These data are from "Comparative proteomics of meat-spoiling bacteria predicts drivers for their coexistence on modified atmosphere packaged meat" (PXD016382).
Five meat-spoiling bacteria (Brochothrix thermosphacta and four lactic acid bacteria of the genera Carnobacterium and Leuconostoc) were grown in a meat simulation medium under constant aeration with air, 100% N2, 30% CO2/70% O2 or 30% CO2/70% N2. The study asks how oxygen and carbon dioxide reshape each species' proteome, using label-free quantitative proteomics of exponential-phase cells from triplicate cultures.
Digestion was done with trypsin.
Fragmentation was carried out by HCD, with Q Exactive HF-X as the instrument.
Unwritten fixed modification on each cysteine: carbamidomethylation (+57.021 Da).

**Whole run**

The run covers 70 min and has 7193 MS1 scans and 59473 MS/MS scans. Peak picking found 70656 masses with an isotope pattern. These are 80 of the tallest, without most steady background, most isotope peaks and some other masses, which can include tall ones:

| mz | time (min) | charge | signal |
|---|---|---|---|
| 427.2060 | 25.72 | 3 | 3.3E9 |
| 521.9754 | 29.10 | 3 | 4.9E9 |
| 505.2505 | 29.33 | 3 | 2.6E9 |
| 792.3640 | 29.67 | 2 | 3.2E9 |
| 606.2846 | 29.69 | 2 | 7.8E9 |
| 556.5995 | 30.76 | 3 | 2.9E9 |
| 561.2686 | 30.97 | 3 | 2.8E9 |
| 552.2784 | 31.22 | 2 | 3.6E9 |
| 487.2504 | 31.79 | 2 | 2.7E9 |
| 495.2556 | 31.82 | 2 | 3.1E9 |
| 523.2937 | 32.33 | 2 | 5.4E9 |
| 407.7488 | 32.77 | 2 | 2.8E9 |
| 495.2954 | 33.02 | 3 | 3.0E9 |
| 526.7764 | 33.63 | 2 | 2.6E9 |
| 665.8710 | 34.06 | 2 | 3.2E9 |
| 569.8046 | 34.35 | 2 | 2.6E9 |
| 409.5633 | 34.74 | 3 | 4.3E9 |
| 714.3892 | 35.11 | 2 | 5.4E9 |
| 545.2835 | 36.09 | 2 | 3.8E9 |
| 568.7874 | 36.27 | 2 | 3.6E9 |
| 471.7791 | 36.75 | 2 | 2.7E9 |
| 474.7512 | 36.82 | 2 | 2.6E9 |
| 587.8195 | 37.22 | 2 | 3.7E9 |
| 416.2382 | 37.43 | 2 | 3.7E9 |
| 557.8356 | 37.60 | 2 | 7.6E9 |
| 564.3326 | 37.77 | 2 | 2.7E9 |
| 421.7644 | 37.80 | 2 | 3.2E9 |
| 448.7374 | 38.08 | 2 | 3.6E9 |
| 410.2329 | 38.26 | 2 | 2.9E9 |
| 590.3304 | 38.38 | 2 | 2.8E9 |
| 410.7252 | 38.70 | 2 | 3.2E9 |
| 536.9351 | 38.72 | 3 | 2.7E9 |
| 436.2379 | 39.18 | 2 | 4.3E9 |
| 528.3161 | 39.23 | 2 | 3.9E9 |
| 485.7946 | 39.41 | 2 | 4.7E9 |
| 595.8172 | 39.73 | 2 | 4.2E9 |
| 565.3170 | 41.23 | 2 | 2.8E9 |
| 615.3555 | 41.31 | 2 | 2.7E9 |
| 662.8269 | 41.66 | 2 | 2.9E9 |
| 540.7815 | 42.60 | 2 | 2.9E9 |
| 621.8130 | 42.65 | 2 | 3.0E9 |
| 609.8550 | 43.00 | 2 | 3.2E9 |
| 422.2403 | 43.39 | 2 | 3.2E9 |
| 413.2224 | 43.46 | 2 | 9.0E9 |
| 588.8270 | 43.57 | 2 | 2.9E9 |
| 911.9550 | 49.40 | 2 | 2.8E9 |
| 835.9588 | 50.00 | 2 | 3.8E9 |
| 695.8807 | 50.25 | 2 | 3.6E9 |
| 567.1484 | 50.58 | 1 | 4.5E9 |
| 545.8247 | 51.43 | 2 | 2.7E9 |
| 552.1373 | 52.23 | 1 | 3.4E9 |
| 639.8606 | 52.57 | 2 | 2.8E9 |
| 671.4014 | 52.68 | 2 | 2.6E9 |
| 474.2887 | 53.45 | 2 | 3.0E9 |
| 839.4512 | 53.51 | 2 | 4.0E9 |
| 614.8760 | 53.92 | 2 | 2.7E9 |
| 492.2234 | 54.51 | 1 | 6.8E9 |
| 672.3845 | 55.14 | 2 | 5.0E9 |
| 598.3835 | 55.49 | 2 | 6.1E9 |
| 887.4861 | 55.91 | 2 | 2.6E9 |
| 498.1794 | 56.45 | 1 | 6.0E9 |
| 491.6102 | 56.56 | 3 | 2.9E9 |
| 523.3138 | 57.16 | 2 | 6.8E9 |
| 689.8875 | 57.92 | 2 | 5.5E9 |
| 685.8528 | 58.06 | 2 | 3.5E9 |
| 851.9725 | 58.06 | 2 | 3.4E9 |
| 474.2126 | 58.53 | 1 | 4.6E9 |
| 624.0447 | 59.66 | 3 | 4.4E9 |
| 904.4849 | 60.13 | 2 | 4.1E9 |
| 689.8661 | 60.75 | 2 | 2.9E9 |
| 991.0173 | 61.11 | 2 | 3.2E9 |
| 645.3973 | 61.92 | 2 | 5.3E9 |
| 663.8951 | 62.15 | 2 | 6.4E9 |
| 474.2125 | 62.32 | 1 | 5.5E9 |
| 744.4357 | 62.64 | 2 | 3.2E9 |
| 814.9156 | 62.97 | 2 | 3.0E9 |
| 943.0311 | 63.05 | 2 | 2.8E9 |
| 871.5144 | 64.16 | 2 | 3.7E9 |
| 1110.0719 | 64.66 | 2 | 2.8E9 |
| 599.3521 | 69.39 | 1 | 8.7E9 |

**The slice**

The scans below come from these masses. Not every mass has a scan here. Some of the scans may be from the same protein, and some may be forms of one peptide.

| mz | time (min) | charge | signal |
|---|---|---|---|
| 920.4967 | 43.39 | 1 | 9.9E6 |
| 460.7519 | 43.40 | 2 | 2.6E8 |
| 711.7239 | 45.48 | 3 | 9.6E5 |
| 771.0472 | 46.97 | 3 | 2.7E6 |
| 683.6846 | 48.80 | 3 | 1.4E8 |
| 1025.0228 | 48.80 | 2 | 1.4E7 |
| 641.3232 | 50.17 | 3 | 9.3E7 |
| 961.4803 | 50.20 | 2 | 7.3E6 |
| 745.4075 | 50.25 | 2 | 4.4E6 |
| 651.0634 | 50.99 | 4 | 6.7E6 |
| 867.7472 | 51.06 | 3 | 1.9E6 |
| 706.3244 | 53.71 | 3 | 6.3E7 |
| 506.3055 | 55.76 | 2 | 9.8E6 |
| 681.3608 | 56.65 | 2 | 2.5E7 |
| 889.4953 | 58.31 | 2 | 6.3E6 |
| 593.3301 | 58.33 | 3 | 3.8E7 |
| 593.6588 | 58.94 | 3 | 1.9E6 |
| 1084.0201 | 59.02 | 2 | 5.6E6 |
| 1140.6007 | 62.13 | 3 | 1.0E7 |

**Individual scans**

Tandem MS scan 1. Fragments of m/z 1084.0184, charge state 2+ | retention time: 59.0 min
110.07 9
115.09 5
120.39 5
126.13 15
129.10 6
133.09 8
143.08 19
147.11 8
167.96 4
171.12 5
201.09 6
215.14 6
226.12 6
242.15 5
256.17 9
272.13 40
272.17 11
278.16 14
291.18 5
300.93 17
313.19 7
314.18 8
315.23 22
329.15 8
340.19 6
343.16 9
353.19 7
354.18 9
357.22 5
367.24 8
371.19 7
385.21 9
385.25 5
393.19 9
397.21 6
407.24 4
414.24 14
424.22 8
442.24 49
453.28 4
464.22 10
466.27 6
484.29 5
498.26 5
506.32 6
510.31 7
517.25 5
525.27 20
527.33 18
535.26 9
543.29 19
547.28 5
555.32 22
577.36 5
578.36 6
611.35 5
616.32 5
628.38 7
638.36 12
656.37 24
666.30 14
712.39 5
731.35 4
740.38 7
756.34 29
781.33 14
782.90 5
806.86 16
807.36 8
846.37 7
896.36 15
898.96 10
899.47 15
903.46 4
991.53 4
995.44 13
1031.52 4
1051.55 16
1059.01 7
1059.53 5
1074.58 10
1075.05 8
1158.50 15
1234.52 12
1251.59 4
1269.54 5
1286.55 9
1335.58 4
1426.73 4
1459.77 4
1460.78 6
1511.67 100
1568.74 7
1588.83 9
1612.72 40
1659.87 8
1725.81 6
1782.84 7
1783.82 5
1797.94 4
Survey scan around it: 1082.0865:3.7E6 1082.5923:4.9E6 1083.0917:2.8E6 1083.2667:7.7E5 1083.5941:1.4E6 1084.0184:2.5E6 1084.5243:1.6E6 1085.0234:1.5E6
What each peak is: y1 +K (147.11); y2 +M (278.16); y3 +D (393.19); y4 +A (464.22); y5 +A (535.26); y6 +M (666.30); y7 +D (781.33); y8 +D (896.36); y9 +V (995.44); y10 +Y (1158.50); y11 +Q (1286.55); y13 +PQ (1511.67); y13^2 (756.34); y14 +T (1612.72); y14^2 (806.86); y15 +I (1725.81); y16 +G (1782.84); b2 +AA (143.08); b3 +E (272.13); b4 +L (385.21); b5 +G (442.24); b6 +I (555.32); b7 +T (656.37); y1-H2O (129.10); y5-H2O (517.25); y11-NH3 (1269.54); b5-H2O (424.22); b7-H2O (638.36); b10-H2O (991.53); a2 (115.09); a4 (357.22); a5 (414.24); a6 (527.33); internal LG (171.12); internal AE (201.09); internal IT (215.14); internal PQ (226.12); internal GIT (272.17); internal AEL (314.18); internal PQQ (354.18); internal AELG (371.19); internal PQQYV (616.32); internal PQQYVD (731.35)
Ranking: {"AAELGITPQQYVDDMAADMK": "firm"}
Protein: Methionine--tRNA ligase (metG, A0AAW8R6U2)

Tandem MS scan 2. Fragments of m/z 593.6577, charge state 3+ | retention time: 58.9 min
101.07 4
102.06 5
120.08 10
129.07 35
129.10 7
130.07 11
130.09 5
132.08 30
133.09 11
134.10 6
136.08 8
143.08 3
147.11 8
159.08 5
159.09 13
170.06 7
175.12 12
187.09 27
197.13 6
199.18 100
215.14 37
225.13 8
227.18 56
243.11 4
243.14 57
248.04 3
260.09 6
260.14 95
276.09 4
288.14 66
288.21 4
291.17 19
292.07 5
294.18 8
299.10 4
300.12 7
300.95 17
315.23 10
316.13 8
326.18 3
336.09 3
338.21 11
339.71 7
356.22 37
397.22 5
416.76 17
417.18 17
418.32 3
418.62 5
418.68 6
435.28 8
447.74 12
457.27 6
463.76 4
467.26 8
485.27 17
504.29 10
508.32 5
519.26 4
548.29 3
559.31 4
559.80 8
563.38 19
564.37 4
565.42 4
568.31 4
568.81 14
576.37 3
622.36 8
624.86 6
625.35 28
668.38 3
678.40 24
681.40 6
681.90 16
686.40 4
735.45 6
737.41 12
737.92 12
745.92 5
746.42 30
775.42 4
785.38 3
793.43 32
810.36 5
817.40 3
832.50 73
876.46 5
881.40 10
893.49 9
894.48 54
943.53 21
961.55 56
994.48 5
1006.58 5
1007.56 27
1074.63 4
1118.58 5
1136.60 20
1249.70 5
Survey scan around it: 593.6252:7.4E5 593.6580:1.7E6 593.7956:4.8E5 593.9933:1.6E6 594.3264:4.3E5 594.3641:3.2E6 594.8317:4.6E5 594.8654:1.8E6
What each peak is: y1 +R (175.12); y2 +I (288.21); y3 +F (435.28); y4 +K (563.38); y5 +D (678.40); y5^2 (339.71); y6 +N[Deamidated] (793.43); y6^2 (397.22); y7 +T (894.48); y7^2 (447.74); y8 +I (1007.56); y8^2 (504.29); y9 +E (1136.60); y9^2 (568.81); y10 +L (1249.70); y10^2 (625.35); y11^2 +L (681.90); y12^2 +E (746.42); b2 +TW (288.14); b3 +E (417.18); y6-H2O (775.42); y7-H2O (876.46); y9-H2O^2 (559.80); y12-H2O^2 (737.41); a2 (260.14); internal ELL-H2O (338.21); internal ELL (356.22); internal LEIT (457.27); internal ELLE (485.27); immonium E (102.06); immonium F (120.08); immonium W (159.09); y12-H2O^2 M+1 (737.92)
Ranking: {"TWELLEITN[Deamidated]DKFIR": "firm"}
Protein: Methionine--tRNA ligase (metG, A0AAW8R6U2)

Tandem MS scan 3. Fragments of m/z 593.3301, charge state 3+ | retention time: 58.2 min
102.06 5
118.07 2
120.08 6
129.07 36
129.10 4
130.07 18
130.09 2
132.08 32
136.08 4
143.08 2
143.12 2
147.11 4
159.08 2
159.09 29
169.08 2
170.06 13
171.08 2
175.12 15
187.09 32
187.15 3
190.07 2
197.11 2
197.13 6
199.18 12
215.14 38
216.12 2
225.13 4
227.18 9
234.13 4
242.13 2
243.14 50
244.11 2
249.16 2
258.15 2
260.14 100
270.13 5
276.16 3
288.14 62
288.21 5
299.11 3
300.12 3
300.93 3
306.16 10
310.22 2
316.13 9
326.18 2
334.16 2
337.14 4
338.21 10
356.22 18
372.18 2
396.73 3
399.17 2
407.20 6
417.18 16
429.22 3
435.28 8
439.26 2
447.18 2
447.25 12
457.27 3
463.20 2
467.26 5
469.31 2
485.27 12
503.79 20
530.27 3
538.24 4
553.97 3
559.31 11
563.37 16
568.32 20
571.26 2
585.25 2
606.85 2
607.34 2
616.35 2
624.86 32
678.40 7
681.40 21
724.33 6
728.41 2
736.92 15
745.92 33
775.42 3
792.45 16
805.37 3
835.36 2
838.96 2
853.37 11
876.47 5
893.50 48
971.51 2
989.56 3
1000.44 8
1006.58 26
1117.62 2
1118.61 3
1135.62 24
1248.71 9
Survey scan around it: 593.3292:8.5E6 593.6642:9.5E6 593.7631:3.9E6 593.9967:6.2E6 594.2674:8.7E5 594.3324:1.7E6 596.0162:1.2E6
Against scan 2, the neutral mass is about 0.98 Da lighter. Recurring here: that scan's b2, b3, y1, y2, y3, y4 and y5. Moved by the same mass, divided by the ion's charge: that scan's y6 to 792.45, y6^2 to 396.73, y7 to 893.50, y7^2 to 447.25, y8 to 1006.58.
What each peak is: y1 +R (175.12); y2 +I (288.21); y3 +F (435.28); y4 +K (563.37); y5 +D (678.40); y6 +N (792.45); y6^2 (396.73); y7 +T (893.50); y7^2 (447.25); y8 +I (1006.58); y8^2 (503.79); y9 +E (1135.62); y9^2 (568.32); y10 +L (1248.71); y10^2 (624.86); y11^2 +L (681.40); y12^2 +E (745.92); y13^2 +W (838.96); b2 +TW (288.14); b3 +E (417.18); b4 +L (530.27); y6-NH3 (775.42); y7-NH3 (876.47); y8-NH3 (989.56); y9-H2O (1117.62); y9-H2O^2 (559.31); y12-H2O^2 (736.92); b2-H2O (270.13); b3-H2O (399.17); a2 (260.14); internal IT-CO (187.15); internal IT-H2O (197.13); internal LL-CO (199.18); internal IT (215.14); internal EL-H2O (225.13); internal LL (227.18); internal EL (243.14); internal WE (316.13); internal ELL-H2O (338.21); internal ELL (356.22); internal WEL (429.22); internal LEIT (457.27); internal LLEI (469.31); internal ELLE (485.27); immonium E (102.06); immonium F (120.08); immonium W (159.09)
Ranking: {"TWELLEITNDKFIR": "firm"}
Protein: Methionine--tRNA ligase (metG, A0AAW8R6U2)
Looks chimeric with: WFEWMMEK/2 at m/z 593.77, with y1 (147.11); y2 (276.16); b2 (334.16); y3 (407.20); b3 (463.20); y4 (538.24); y5 (724.33); y6 (853.37); y7 (1000.44)

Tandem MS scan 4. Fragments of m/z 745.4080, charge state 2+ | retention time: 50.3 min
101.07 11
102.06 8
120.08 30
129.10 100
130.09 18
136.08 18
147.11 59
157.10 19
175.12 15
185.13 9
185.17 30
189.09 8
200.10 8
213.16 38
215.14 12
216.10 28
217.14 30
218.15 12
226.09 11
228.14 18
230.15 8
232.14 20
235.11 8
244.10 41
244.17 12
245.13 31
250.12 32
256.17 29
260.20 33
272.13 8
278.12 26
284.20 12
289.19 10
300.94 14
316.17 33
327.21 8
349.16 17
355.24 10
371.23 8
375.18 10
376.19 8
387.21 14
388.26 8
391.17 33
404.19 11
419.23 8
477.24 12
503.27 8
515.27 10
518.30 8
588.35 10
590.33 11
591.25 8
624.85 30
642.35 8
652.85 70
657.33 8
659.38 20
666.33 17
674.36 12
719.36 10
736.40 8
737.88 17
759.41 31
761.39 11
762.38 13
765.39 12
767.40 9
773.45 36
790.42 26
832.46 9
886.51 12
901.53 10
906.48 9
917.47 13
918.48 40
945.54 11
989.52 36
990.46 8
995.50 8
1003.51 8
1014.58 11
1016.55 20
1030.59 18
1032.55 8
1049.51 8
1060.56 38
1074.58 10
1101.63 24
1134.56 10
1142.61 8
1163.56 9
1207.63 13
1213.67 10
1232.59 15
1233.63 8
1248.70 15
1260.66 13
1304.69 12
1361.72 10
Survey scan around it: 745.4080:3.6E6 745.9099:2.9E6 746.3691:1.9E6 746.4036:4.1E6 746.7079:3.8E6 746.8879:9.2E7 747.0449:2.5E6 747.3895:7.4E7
What each peak is: y1 +K (147.11); y3 +ND (376.19); y4 +T (477.24); y5 +I (590.33); y6 +E (719.36); y7 +L (832.46); y8 +L (945.54); y9 +E (1074.58); y10 +W (1260.66); y11 +T (1361.72); b2 +KT (230.15); y1-H2O (129.10); y1-NH3 (130.09); prec-H2O^2 (736.40); immonium E (102.06)
Ranking: {"KTWELLEITNDK": "good"}
Protein: Methionine--tRNA ligase (metG, A0AAW8R6U2)

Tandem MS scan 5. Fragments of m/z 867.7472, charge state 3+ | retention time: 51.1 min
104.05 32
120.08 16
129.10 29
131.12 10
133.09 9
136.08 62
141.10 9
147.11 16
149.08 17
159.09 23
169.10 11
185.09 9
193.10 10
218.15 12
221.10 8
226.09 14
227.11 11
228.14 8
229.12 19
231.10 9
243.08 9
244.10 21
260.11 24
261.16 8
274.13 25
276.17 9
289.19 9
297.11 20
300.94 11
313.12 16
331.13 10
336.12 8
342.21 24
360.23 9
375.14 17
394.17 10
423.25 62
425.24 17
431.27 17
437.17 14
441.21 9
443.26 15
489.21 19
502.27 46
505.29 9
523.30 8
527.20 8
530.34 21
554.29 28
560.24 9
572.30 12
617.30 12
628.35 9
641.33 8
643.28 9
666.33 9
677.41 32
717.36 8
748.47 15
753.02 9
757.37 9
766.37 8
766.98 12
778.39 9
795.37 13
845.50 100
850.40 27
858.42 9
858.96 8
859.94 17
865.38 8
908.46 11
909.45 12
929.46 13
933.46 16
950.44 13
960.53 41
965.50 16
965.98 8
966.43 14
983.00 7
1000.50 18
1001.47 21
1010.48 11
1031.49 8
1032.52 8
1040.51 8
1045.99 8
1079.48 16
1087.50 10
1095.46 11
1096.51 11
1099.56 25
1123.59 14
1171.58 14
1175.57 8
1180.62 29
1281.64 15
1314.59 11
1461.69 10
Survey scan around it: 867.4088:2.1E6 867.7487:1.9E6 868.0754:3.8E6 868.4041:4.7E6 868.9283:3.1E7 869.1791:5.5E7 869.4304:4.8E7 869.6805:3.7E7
What each peak is: y1 +K (147.11); y2 +N (261.16); y14^2 (778.39); y15^2 +Y (859.94); y16^2 +F (933.46); y17^2 +V (983.00); y18^2 +D (1040.51); b2 +MQ (260.11); b3 +D (375.14); y1-H2O (129.10); b2-NH3 (243.08); immonium M (104.05); immonium F (120.08); immonium Y (136.08)
Ranking: {"MQDFDVFYLTGSDEHGQKIENK": "good"}
Protein: Methionine--tRNA ligase (metG, A0AAW8R6U2)

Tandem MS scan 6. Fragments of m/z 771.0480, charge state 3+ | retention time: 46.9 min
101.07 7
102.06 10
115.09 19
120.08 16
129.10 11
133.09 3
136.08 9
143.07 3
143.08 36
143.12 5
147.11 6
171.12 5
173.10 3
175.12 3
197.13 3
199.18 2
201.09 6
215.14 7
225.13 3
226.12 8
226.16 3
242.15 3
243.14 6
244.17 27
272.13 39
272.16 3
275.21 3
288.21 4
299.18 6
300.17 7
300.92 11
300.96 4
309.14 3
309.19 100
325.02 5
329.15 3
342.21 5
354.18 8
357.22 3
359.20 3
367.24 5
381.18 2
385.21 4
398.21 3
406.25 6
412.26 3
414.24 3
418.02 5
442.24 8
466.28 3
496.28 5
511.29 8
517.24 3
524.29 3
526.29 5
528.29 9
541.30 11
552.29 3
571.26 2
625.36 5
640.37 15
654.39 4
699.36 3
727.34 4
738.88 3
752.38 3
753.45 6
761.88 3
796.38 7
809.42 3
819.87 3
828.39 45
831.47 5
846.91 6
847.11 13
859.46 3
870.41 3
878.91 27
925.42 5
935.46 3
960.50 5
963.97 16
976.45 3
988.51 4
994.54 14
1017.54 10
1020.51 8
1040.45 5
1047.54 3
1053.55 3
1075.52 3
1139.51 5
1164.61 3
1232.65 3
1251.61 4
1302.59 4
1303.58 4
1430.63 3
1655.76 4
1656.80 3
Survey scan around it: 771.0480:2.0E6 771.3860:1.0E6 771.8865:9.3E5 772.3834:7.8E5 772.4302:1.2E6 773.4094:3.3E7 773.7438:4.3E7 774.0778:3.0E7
Against scan 1, this peptide measures about 144.10 Da heavier. The peaks in common include that scan's b2, b3, b4, b5 and y1. Shifted by that mass: scan 1's y7 to 925.42 (y8 here), y8 to 1040.45 (y9 here), y10 to 1302.59 (y11 here), y11 to 1430.63 (y12 here), y13 to 1655.76 (y14 here).
What each peak is: y1 +K (147.11); y2 +K (275.21); y3 +M (406.25); y8 (925.42); y9 +D (1040.45); y10 +V (1139.51); y11 +Y (1302.59); y12 +Q (1430.63); y14 +PQ (1655.76); y14^2 (828.39); y15^2 +T (878.91); y16^2 +I (935.46); y17^2 +G (963.97); y18^2 +L (1020.51); b2 +AA (143.08); b3 +E (272.13); b4 +L (385.21); b5 +G (442.24); y1-H2O (129.10); y9-CH4SO (976.45); y10-CH4SO (1075.52); y14-CH4SO^2 (796.38); y14-NH3^2 (819.87); y15-CH4SO^2 (846.91); y18-CH4SO^2 (988.51); a2 (115.09); a4 (357.22); a5 (414.24); internal PQQ (354.18); immonium Q (101.07); immonium E (102.06); immonium Y (136.08)
Ranking: {"AAELGITPQQYVDDM[Oxidation]AADMKK": "firm"}
Protein: Methionine--tRNA ligase (metG, A0AAW8R6U2)

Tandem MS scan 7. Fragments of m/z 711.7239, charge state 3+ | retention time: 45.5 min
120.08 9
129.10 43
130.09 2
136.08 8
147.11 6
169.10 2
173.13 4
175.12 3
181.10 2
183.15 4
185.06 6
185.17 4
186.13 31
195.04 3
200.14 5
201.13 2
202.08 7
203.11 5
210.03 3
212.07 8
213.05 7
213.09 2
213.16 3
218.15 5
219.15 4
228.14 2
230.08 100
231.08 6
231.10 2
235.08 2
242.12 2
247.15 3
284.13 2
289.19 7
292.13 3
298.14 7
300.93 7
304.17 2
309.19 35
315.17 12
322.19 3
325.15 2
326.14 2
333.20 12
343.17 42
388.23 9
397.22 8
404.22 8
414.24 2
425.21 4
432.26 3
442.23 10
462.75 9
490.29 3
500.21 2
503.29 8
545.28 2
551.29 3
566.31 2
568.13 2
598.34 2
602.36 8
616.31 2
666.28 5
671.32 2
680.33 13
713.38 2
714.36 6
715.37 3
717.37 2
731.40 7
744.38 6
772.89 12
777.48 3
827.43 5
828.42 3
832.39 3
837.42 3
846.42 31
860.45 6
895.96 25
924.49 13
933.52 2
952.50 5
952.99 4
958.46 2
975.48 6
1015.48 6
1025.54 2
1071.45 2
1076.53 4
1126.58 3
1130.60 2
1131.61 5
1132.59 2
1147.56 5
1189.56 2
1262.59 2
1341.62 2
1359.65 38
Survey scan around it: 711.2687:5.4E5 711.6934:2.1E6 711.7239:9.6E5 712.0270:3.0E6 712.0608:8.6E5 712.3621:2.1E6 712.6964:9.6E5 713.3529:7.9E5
What each peak is: y1 +K (147.11); y4 +PSG (388.23); y5 +Y (551.29); y6 +Y (714.36); y7 +I (827.43); y8 +P (924.49); y8^2 (462.75); y9 +T (1025.54); y10 +T (1126.58); b2 +TE (231.10); b6 (731.40); y1-H2O (129.10); y1-NH3 (130.09); y2-H2O (186.13); b2-H2O (213.09); a2 (203.11); immonium F (120.08); immonium Y (136.08)
Ranking: {"TEKKPFYITTPIYYPSGK": "good"}
Protein: Methionine--tRNA ligase (metG, A0AAW8R6U2)

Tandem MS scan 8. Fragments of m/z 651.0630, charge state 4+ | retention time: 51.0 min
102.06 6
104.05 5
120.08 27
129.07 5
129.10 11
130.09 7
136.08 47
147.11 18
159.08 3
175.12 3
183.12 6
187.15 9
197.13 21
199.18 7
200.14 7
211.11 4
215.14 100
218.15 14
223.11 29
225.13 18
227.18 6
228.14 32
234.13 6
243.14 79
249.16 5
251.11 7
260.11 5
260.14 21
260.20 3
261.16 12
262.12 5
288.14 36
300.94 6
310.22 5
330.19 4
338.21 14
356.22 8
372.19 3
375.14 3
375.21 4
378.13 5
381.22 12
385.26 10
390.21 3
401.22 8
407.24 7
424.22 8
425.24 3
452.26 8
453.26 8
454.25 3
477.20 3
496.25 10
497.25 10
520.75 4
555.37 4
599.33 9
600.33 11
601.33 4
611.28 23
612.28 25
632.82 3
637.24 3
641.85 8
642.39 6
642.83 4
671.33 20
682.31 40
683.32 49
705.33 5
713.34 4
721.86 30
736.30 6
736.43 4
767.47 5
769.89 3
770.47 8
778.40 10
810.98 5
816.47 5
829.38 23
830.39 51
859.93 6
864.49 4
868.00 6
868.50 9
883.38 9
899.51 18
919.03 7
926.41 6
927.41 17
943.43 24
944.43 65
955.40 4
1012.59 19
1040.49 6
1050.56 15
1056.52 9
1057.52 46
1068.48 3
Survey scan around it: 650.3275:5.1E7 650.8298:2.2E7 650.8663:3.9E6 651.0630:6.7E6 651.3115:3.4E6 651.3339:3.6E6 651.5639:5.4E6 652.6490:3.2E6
Same neutral mass as scan 5, in a different charge state and at about the same time. The peaks in common include scan 5's b2, b3, y1, y2, y14^2 and y15^2.
What each peak is: y1 +K (147.11); y2 +N (261.16); y3 +E (390.21); y7 (816.47); y11^2 (642.83); y12^2 +G (671.33); y13^2 +T (721.86); y14^2 +L (778.40); y15^2 +Y (859.93); b2 +MQ (260.11); b3 +D (375.14); b5 +FD (637.24); b6 +V (736.30); b7 +F (883.38); y1-H2O (129.10); y1-NH3 (130.09); y3-H2O (372.19); y13-NH3^2 (713.34); y14-NH3^2 (769.89); internal DFD (378.13); internal DFDV (477.20); immonium E (102.06); immonium M (104.05); immonium F (120.08); immonium Y (136.08)
Ranking: {"MQDFDVFYLTGSDEHGQKIENK": "firm"}
Protein: Methionine--tRNA ligase (metG, A0AAW8R6U2)
Looks chimeric with: ELLNFADDYAK/2 at m/z 649.83, with y2 (218.15); b2 (243.14); b3 (356.22); y3 (381.22); y4 (496.25); y5 (611.28); y6 (682.31); y7 (829.38); y8 (943.43); y9 (1056.52)

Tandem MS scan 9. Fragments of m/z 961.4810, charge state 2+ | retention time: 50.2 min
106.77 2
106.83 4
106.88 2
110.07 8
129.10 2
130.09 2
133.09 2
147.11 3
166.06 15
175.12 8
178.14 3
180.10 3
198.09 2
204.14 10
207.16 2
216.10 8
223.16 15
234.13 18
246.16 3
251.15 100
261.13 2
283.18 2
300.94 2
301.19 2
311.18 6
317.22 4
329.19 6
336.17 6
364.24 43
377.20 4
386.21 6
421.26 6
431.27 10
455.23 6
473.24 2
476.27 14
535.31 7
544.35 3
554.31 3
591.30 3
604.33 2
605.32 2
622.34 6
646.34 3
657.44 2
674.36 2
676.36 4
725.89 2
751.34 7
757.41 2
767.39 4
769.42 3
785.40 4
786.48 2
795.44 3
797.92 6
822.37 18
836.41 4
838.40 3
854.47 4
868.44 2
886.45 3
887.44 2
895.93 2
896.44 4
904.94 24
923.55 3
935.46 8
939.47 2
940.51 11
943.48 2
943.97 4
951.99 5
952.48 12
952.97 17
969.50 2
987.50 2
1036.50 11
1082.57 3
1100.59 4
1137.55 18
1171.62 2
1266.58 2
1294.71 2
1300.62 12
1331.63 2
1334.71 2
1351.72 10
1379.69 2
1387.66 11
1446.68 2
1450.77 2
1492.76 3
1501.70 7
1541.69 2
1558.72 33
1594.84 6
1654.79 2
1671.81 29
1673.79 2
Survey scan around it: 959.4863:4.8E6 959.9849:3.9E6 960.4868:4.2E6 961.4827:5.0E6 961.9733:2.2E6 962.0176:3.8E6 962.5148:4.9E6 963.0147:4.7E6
What each peak is: y1 +R (175.12); y2 +A (246.16); y3 +M (377.20); y4 +V (476.27); y5 +D (591.30); y6 +C (751.34); y7 +A (822.37); y8 +I (935.46); y9 +T (1036.50); y10 +T (1137.55); y11 +Y (1300.62); y12 +S (1387.66); y13 +N (1501.70); y14 +G (1558.72); y15 +I (1671.81); y15^2 (836.41); y16^2 +H (904.94); b2 +LH (251.15); b3 +I (364.24); b4 +G (421.26); b5 +N (535.31); b6 +S (622.34); b7 +Y (785.40); b8 +T (886.45); b9 +T (987.50); b10 +I (1100.59); b11 +A (1171.62); b13 +CD (1446.68); y14-NH3 (1541.69); y15-NH3 (1654.79); y16-H2O^2 (895.93); b6-H2O (604.33); b6-NH3 (605.32); b7-H2O (767.39); b8-H2O (868.44); b9-H2O (969.50); b10-H2O (1082.57); a2 (223.16); a7 (757.41); prec-H2O^2 (952.48); prec-NH3^2 (952.97); immonium H (110.07); y16-H2O^2 M+1 (896.44)
Ranking: {"LHIGNSYTTIACDVMAR": "firm"}
Protein: Methionine--tRNA ligase (metG, A0AAW8R6U2)

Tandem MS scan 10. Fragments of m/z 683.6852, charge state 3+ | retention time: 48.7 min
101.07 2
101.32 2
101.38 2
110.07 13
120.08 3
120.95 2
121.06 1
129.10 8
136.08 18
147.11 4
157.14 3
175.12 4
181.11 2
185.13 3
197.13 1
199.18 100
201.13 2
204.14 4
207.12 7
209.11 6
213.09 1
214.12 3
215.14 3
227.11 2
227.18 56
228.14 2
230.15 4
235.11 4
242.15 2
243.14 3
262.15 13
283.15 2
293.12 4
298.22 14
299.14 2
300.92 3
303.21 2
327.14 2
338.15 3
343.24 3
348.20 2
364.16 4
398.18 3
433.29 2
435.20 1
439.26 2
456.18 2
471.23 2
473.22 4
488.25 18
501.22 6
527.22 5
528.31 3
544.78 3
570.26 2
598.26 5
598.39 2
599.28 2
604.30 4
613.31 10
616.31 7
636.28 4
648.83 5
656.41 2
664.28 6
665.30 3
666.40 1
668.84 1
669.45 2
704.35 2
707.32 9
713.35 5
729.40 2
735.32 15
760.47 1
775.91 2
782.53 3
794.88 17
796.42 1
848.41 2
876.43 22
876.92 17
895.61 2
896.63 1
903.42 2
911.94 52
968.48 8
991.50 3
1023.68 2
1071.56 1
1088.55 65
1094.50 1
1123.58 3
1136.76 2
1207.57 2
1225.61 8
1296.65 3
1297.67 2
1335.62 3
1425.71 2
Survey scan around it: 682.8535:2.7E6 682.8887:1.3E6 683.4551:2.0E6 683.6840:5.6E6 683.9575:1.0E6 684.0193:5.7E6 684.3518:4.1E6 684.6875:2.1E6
What each peak is: y1 +R (175.12); y2 +S (262.15); y4 +PE (488.25); y5 +Q (616.31); y6 +I (729.40); y8 +DF (991.50); y9 +P (1088.55); y9^2 (544.78); y10 +H (1225.61); y10^2 (613.31); y11 +A (1296.65); y11^2 (648.83); y12 +E (1425.71); y12^2 (713.35); y13^2 +Y (794.88); y15^2 +AY (911.94); y16^2 +L (968.48); b2 +LL (227.18); b3 +A (298.22); y4-NH3 (471.23); y5-NH3 (599.28); y10-H2O^2 (604.30); y12-H2O^2 (704.35); y15-NH3^2 (903.42); a2 (199.18); internal LA-CO (157.14); internal AH-CO (181.11); internal LA (185.13); internal AY-CO (207.12); internal AH (209.11); internal PD (213.09); internal AY (235.11); internal IQ (242.15); internal YE (293.12); internal YY-CO (299.14); internal YY (327.14); internal EAH (338.15); internal LAY (348.20); internal YEA (364.16); internal AYY (398.18); internal YYE (456.18); internal YEAH (501.22); internal AYYE (527.22); immonium Q (101.07); immonium H (110.07); immonium F (120.08); immonium Y (136.08)
Ranking: {"LLAYYEAHPDFIQPESR": "firm"}
Protein: Methionine--tRNA ligase (metG, A0AAW8R6U2)

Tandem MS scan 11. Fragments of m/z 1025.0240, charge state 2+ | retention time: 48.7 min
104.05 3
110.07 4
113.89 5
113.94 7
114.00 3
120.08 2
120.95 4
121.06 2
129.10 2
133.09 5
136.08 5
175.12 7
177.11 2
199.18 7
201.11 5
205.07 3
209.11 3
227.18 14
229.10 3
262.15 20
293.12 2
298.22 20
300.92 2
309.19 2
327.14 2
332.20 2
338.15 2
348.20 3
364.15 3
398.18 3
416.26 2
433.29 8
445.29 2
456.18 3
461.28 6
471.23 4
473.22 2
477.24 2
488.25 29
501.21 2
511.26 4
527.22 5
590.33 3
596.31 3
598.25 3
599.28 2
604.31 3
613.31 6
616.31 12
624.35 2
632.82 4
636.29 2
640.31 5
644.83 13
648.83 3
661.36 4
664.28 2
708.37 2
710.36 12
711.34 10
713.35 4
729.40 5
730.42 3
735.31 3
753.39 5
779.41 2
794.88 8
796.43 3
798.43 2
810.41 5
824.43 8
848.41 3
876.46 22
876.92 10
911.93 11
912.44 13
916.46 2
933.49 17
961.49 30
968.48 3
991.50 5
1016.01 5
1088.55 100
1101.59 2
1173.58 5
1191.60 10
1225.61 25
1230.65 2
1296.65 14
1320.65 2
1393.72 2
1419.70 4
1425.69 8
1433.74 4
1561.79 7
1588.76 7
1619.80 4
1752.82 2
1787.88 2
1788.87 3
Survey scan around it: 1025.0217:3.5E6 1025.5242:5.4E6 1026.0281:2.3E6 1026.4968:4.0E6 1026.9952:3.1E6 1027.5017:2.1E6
Same neutral mass as scan 10, in a different charge state and at about the same time. The peaks in common include that scan's y10^2, y11, y11^2, y12, y12^2, y13^2, y15^2 and y16^2.
What each peak is: y1 +R (175.12); y2 +S (262.15); y4 +PE (488.25); y5 +Q (616.31); y6 +I (729.40); y8 +DF (991.50); y9 +P (1088.55); y10 +H (1225.61); y10^2 (613.31); y11 +A (1296.65); y11^2 (648.83); y12 +E (1425.69); y12^2 (713.35); y13 +Y (1588.76); y13^2 (794.88); y15^2 +AY (911.93); y16^2 +L (968.48); b2 +LL (227.18); b3 +A (298.22); b4 +Y (461.28); b5 +Y (624.35); b6 +E (753.39); b7 +A (824.43); b8 +H (961.49); b10 +PD (1173.58); b11 +F (1320.65); b12 +I (1433.74); b13 +Q (1561.79); b15 +PE (1787.88); y4-NH3 (471.23); y5-NH3 (599.28); y10-H2O^2 (604.31); b12-H2O^2 (708.37); a2 (199.18); a4 (433.29); a7 (796.43); a8 (933.49); prec-H2O^2 (1016.01); internal AH (209.11); internal YE (293.12); internal YY (327.14); internal EAH (338.15); internal LAY (348.20); internal YEA (364.15); internal AYY (398.18); internal YYE (456.18); internal LAYY (511.26); internal AYYE (527.22); immonium H (110.07); immonium F (120.08); immonium Y (136.08); y15^2 M+1 (912.44)
Ranking: {"LLAYYEAHPDFIQPESR": "firm"}
Protein: Methionine--tRNA ligase (metG, A0AAW8R6U2)

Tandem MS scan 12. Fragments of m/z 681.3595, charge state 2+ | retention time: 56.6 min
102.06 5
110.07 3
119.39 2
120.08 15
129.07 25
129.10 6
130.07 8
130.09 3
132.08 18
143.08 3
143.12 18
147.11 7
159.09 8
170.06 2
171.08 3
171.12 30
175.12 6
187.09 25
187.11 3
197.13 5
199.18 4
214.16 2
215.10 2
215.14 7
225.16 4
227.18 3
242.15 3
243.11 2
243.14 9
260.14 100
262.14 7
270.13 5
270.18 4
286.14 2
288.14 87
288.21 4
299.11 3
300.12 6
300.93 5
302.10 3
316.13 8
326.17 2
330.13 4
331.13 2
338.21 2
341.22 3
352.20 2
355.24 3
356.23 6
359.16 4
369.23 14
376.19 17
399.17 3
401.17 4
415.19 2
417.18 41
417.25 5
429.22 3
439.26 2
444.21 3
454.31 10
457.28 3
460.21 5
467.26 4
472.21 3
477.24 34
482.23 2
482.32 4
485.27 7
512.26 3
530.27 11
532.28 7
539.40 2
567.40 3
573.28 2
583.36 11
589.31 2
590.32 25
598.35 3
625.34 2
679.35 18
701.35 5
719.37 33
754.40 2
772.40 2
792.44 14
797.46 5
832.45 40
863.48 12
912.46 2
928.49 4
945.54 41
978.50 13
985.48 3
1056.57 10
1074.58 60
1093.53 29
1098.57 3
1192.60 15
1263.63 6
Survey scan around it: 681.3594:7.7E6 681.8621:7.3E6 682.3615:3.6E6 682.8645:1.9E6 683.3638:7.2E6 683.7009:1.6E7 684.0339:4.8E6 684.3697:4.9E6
Relative to scan 4, the neutral mass is about 128.10 Da lighter. Recurring here: scan 4's y1, y3, y4, y5, y6, y7, y8 and y9.
What each peak is: y1 +K (147.11); y2 +D (262.14); y3 +N (376.19); y4 +T (477.24); y5 +I (590.32); y6 +E (719.37); y7 +L (832.45); y8 +L (945.54); y9 +E (1074.58); b2 +TW (288.14); b3 +E (417.18); b4 +L (530.27); b6 +LE (772.40); y1-H2O (129.10); y1-NH3 (130.09); y3-NH3 (359.16); y4-NH3 (460.21); y6-H2O (701.35); y9-H2O (1056.57); b2-H2O (270.13); b3-H2O (399.17); b4-H2O (512.26); b5-H2O (625.34); a2 (260.14); internal IT-H2O (197.13); internal LL-CO (199.18); internal IT (215.14); internal LL (227.18); internal EL (243.14); internal WE (316.13); internal TND (331.13); internal WEL (429.22); internal ITND (444.21); internal ELLE (485.27); immonium E (102.06); immonium W (159.09)
Ranking: {"TWELLEITNDK": "firm"}
Protein: Methionine--tRNA ligase (metG, A0AAW8R6U2)
Looks chimeric with: VAVDDALFDELR/2 at m/z 681.86, with b2 (171.12); y1 (175.12); b3 (270.18); y2 (288.21); y3 (417.25); y4 (532.28); y5 (679.35); y6 (792.44); y7 (863.48); y8 (978.50); y9 (1093.53); y10 (1192.60); y11 (1263.63)

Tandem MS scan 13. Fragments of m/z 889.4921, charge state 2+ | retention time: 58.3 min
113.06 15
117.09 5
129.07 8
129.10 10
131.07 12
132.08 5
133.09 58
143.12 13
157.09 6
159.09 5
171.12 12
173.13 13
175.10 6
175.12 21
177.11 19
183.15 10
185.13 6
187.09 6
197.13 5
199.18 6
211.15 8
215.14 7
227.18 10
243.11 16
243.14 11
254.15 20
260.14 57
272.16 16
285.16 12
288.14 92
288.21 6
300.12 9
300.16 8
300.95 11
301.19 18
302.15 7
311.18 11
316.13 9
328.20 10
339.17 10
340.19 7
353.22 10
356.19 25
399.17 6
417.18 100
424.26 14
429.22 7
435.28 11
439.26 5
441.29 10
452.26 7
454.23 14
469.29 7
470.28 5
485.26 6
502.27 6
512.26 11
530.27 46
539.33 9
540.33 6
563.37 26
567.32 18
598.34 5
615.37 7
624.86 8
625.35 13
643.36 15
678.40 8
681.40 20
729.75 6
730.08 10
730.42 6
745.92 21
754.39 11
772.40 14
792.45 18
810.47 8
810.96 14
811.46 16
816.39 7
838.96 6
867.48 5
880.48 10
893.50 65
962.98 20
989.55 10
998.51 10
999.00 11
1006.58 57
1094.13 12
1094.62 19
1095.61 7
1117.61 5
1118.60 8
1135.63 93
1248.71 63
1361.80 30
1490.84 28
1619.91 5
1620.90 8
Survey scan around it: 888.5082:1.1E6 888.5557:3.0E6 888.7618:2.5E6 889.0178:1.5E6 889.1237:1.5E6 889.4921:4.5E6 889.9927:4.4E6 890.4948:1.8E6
Same neutral mass as scan 3, in a different charge state and at about the same time. The peaks in common include that scan's y7, y8, y9, y10, y10^2, y11^2, y12^2 and y13^2.
What each peak is: y1 +R (175.12); y2 +I (288.21); y3 +F (435.28); y4 +K (563.37); y5 +D (678.40); y6 +N (792.45); y7 +T (893.50); y8 +I (1006.58); y9 +E (1135.63); y10 +L (1248.71); y10^2 (624.86); y11 +L (1361.80); y11^2 (681.40); y12 +E (1490.84); y12^2 (745.92); y13^2 +W (838.96); b2 +TW (288.14); b3 +E (417.18); b4 +L (530.27); b5 +L (643.36); b6 +E (772.40); y8-NH3 (989.55); y9-H2O (1117.61); y9-NH3 (1118.60); b3-H2O (399.17); b4-H2O (512.26); b5-H2O (625.35); b6-H2O (754.39); b7-H2O (867.48); a2 (260.14); a4 (502.27); prec-H2O^2 (880.48); internal IT-H2O (197.13); internal LL-CO (199.18); internal IT (215.14); internal LL (227.18); internal EL (243.14); internal WE (316.13); internal WEL (429.22); immonium W (159.09)
Ranking: {"TWELLEITNDKFIR": "firm"}
Protein: Methionine--tRNA ligase (metG, A0AAW8R6U2)

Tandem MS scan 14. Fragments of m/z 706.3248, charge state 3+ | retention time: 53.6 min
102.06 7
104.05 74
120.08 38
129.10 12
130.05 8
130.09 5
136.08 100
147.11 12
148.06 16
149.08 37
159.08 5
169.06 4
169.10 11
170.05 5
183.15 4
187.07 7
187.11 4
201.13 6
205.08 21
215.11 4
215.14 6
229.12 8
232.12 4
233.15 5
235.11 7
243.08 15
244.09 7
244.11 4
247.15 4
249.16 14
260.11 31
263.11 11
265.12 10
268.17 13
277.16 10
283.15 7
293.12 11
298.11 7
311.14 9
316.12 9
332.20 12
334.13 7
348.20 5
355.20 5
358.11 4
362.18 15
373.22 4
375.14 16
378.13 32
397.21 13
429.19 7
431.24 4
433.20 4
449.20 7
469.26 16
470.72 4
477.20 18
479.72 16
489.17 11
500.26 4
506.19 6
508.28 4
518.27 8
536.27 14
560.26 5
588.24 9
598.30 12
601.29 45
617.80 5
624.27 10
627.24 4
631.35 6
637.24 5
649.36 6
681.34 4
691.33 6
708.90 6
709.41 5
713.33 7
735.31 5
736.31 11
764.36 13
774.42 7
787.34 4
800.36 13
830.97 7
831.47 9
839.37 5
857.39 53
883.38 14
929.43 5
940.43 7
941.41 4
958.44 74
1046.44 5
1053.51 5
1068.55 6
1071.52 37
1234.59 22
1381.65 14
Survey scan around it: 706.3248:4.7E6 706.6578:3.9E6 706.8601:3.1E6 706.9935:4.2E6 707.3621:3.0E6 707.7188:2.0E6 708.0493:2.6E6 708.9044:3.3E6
Relative to scan 5, this peptide measures about 484.27 Da lighter. Shared peaks include that scan's b2, b3 and y1. Shifted by that mass, divided by the ion's charge: scan 5's y15^2 to 617.80 (y11^2 here), y16^2 to 691.33 (y12^2 here).
What each peak is: y1 +K (147.11); y3 +GQ (332.20); y4 +H (469.26); y5 +E (598.30); y6 +D (713.33); y7 +S (800.36); y8 +G (857.39); y8^2 (429.19); y9 +T (958.44); y9^2 (479.72); y10 +L (1071.52); y11 +Y (1234.59); y11^2 (617.80); y12 +F (1381.65); y12^2 (691.33); y16^2 (929.43); b2 +MQ (260.11); b3 +D (375.14); b5 +FD (637.24); b6 +V (736.31); b7 +F (883.38); b8 +Y (1046.44); y1-H2O (129.10); y1-NH3 (130.09); y8-H2O (839.37); y9-H2O (940.43); y9-NH3 (941.41); y9-H2O^2 (470.72); y10-H2O (1053.51); b2-NH3 (243.08); b3-NH3 (358.11); a2 (232.12); internal TG (159.08); internal DV-CO (187.11); internal DV (215.11); internal LT (215.14); internal DF-CO (235.11); internal QD (244.09); internal VF (247.15); internal DF (263.11); internal FY-CO (283.15); internal FY (311.14); internal FDV (362.18); internal DFD (378.13); internal DFDV (477.20); internal QDFD (506.19); immonium E (102.06); immonium M (104.05); immonium F (120.08); immonium Y (136.08)
Ranking: {"MQDFDVFYLTGSDEHGQK": "firm"}
Protein: Methionine--tRNA ligase (metG, A0AAW8R6U2)
Looks chimeric with: YLSTALYPAVEGE/2 at m/z 706.86, with y1 (148.06); y2 (205.08); b2 (277.16); y3 (334.13); y4 (433.20); y6 (601.29); b6 (649.36); y7 (764.36)

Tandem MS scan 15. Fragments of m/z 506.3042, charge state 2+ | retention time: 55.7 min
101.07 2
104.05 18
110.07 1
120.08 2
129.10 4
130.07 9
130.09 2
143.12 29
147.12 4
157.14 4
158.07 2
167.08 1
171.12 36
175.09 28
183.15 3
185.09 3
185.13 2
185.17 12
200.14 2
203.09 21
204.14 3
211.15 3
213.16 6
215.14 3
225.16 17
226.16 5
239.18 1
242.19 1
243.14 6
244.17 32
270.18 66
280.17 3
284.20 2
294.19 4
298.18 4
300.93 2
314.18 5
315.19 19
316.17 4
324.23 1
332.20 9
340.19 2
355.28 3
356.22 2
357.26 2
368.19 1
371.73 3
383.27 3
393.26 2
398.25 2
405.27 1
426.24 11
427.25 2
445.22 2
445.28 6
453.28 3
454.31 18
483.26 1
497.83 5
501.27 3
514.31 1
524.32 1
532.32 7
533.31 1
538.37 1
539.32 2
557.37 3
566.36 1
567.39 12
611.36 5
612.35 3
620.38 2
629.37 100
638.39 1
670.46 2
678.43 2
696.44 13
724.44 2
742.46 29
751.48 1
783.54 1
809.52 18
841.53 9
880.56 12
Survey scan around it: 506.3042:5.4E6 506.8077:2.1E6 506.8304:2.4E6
What each peak is: y1 +K (147.12); y2 +P (244.17); y3 +L (357.26); y4 +P (454.31); y5 +L (567.39); y5^2 (284.20); y6 +E (696.44); y7 +L (809.52); y7^2 (405.27); y8 +A (880.56); b2 +MA (203.09); b3 +L (316.17); b4 +E (445.22); y1-H2O (129.10); y1-NH3 (130.09); y2-H2O (226.16); y6-H2O (678.43); a2 (175.09); internal LPL (324.23); internal ELP (340.19); internal LEL (356.22); internal LELP (453.28); immonium M (104.05)
Ranking: {"MALELPLPK": "firm"}
Protein: Methionine--tRNA ligase (metG, A0AAW8R6U2)

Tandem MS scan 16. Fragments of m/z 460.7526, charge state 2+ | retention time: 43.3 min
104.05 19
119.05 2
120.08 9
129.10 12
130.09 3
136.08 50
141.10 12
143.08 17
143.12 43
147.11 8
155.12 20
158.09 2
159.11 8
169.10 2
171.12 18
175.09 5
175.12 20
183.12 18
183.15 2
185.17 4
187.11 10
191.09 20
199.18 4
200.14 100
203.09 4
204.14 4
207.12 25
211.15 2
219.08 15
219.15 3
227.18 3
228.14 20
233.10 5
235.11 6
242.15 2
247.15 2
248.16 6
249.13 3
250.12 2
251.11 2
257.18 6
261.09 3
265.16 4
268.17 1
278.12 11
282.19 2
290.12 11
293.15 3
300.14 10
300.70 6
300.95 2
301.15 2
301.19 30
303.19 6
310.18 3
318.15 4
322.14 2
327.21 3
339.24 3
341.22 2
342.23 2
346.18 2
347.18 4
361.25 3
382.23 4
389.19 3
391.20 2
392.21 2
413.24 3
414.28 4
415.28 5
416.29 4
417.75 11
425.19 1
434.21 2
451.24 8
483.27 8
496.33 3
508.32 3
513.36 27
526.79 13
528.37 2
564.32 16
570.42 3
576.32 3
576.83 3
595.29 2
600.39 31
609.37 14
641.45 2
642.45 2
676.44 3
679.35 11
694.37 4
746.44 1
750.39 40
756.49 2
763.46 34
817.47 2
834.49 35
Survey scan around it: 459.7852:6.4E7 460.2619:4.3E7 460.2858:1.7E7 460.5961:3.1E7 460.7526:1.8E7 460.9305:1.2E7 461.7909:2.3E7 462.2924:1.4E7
What each peak is: y1 +R (175.12); y3 +FE (451.24); y4 +I (564.32); y5 +D (679.35); y6 +A (750.39); b2 +AV (171.12); b3 +A (242.15); y1-NH3 (158.09); y3-NH3 (434.21); a2 (143.12); immonium F (120.08)
Ranking: {"AVADIFER": "firm"}
Protein: Methionine--tRNA ligase (metG, A0AAW8R6U2)
Looks chimeric with: NIVSMAYSPLKR/3 at m/z 460.26, with b2 (228.14); b3 (327.21); y4 (513.36); y5 (600.39); y6 (763.46); y7 (834.49)

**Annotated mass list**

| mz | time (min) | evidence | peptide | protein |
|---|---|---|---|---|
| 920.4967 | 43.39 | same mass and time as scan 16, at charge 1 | AVADIFER | metG |
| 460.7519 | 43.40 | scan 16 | AVADIFER | metG |
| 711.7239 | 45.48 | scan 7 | TEKKPFYITTPIYYPSGK | metG |
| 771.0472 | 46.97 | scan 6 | AAELGITPQQYVDDM[Oxidation]AADMKK | metG |
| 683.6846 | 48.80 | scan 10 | LLAYYEAHPDFIQPESR | metG |
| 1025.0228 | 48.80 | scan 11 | LLAYYEAHPDFIQPESR | metG |
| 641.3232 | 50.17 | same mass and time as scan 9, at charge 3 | LHIGNSYTTIACDVMAR | metG |
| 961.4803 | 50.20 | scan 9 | LHIGNSYTTIACDVMAR | metG |
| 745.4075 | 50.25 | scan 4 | KTWELLEITNDK | metG |
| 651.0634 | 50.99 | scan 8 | MQDFDVFYLTGSDEHGQKIENK | metG |
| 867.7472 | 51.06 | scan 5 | MQDFDVFYLTGSDEHGQKIENK | metG |
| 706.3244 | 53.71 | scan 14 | MQDFDVFYLTGSDEHGQK | metG |
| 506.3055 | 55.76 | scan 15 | MALELPLPK | metG |
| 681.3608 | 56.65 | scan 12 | TWELLEITNDK | metG |
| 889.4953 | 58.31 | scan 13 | TWELLEITNDKFIR | metG |
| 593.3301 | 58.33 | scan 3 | TWELLEITNDKFIR | metG |
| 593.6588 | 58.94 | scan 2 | TWELLEITN[Deamidated]DKFIR | metG |
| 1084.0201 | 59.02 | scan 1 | AAELGITPQQYVDDMAADMK | metG |
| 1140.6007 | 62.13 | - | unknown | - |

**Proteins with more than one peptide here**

- Scans 1, 2, 3, 4, 5, 6, 7, 8, 9, 10, 11, 12, 13, 14, 15 and 16: 12 peptides of Methionine--tRNA ligase (metG, A0AAW8R6U2). These scans cover residues 2-36, 40-96, 105-112, 182-198 and 287-295 of its 674 residues.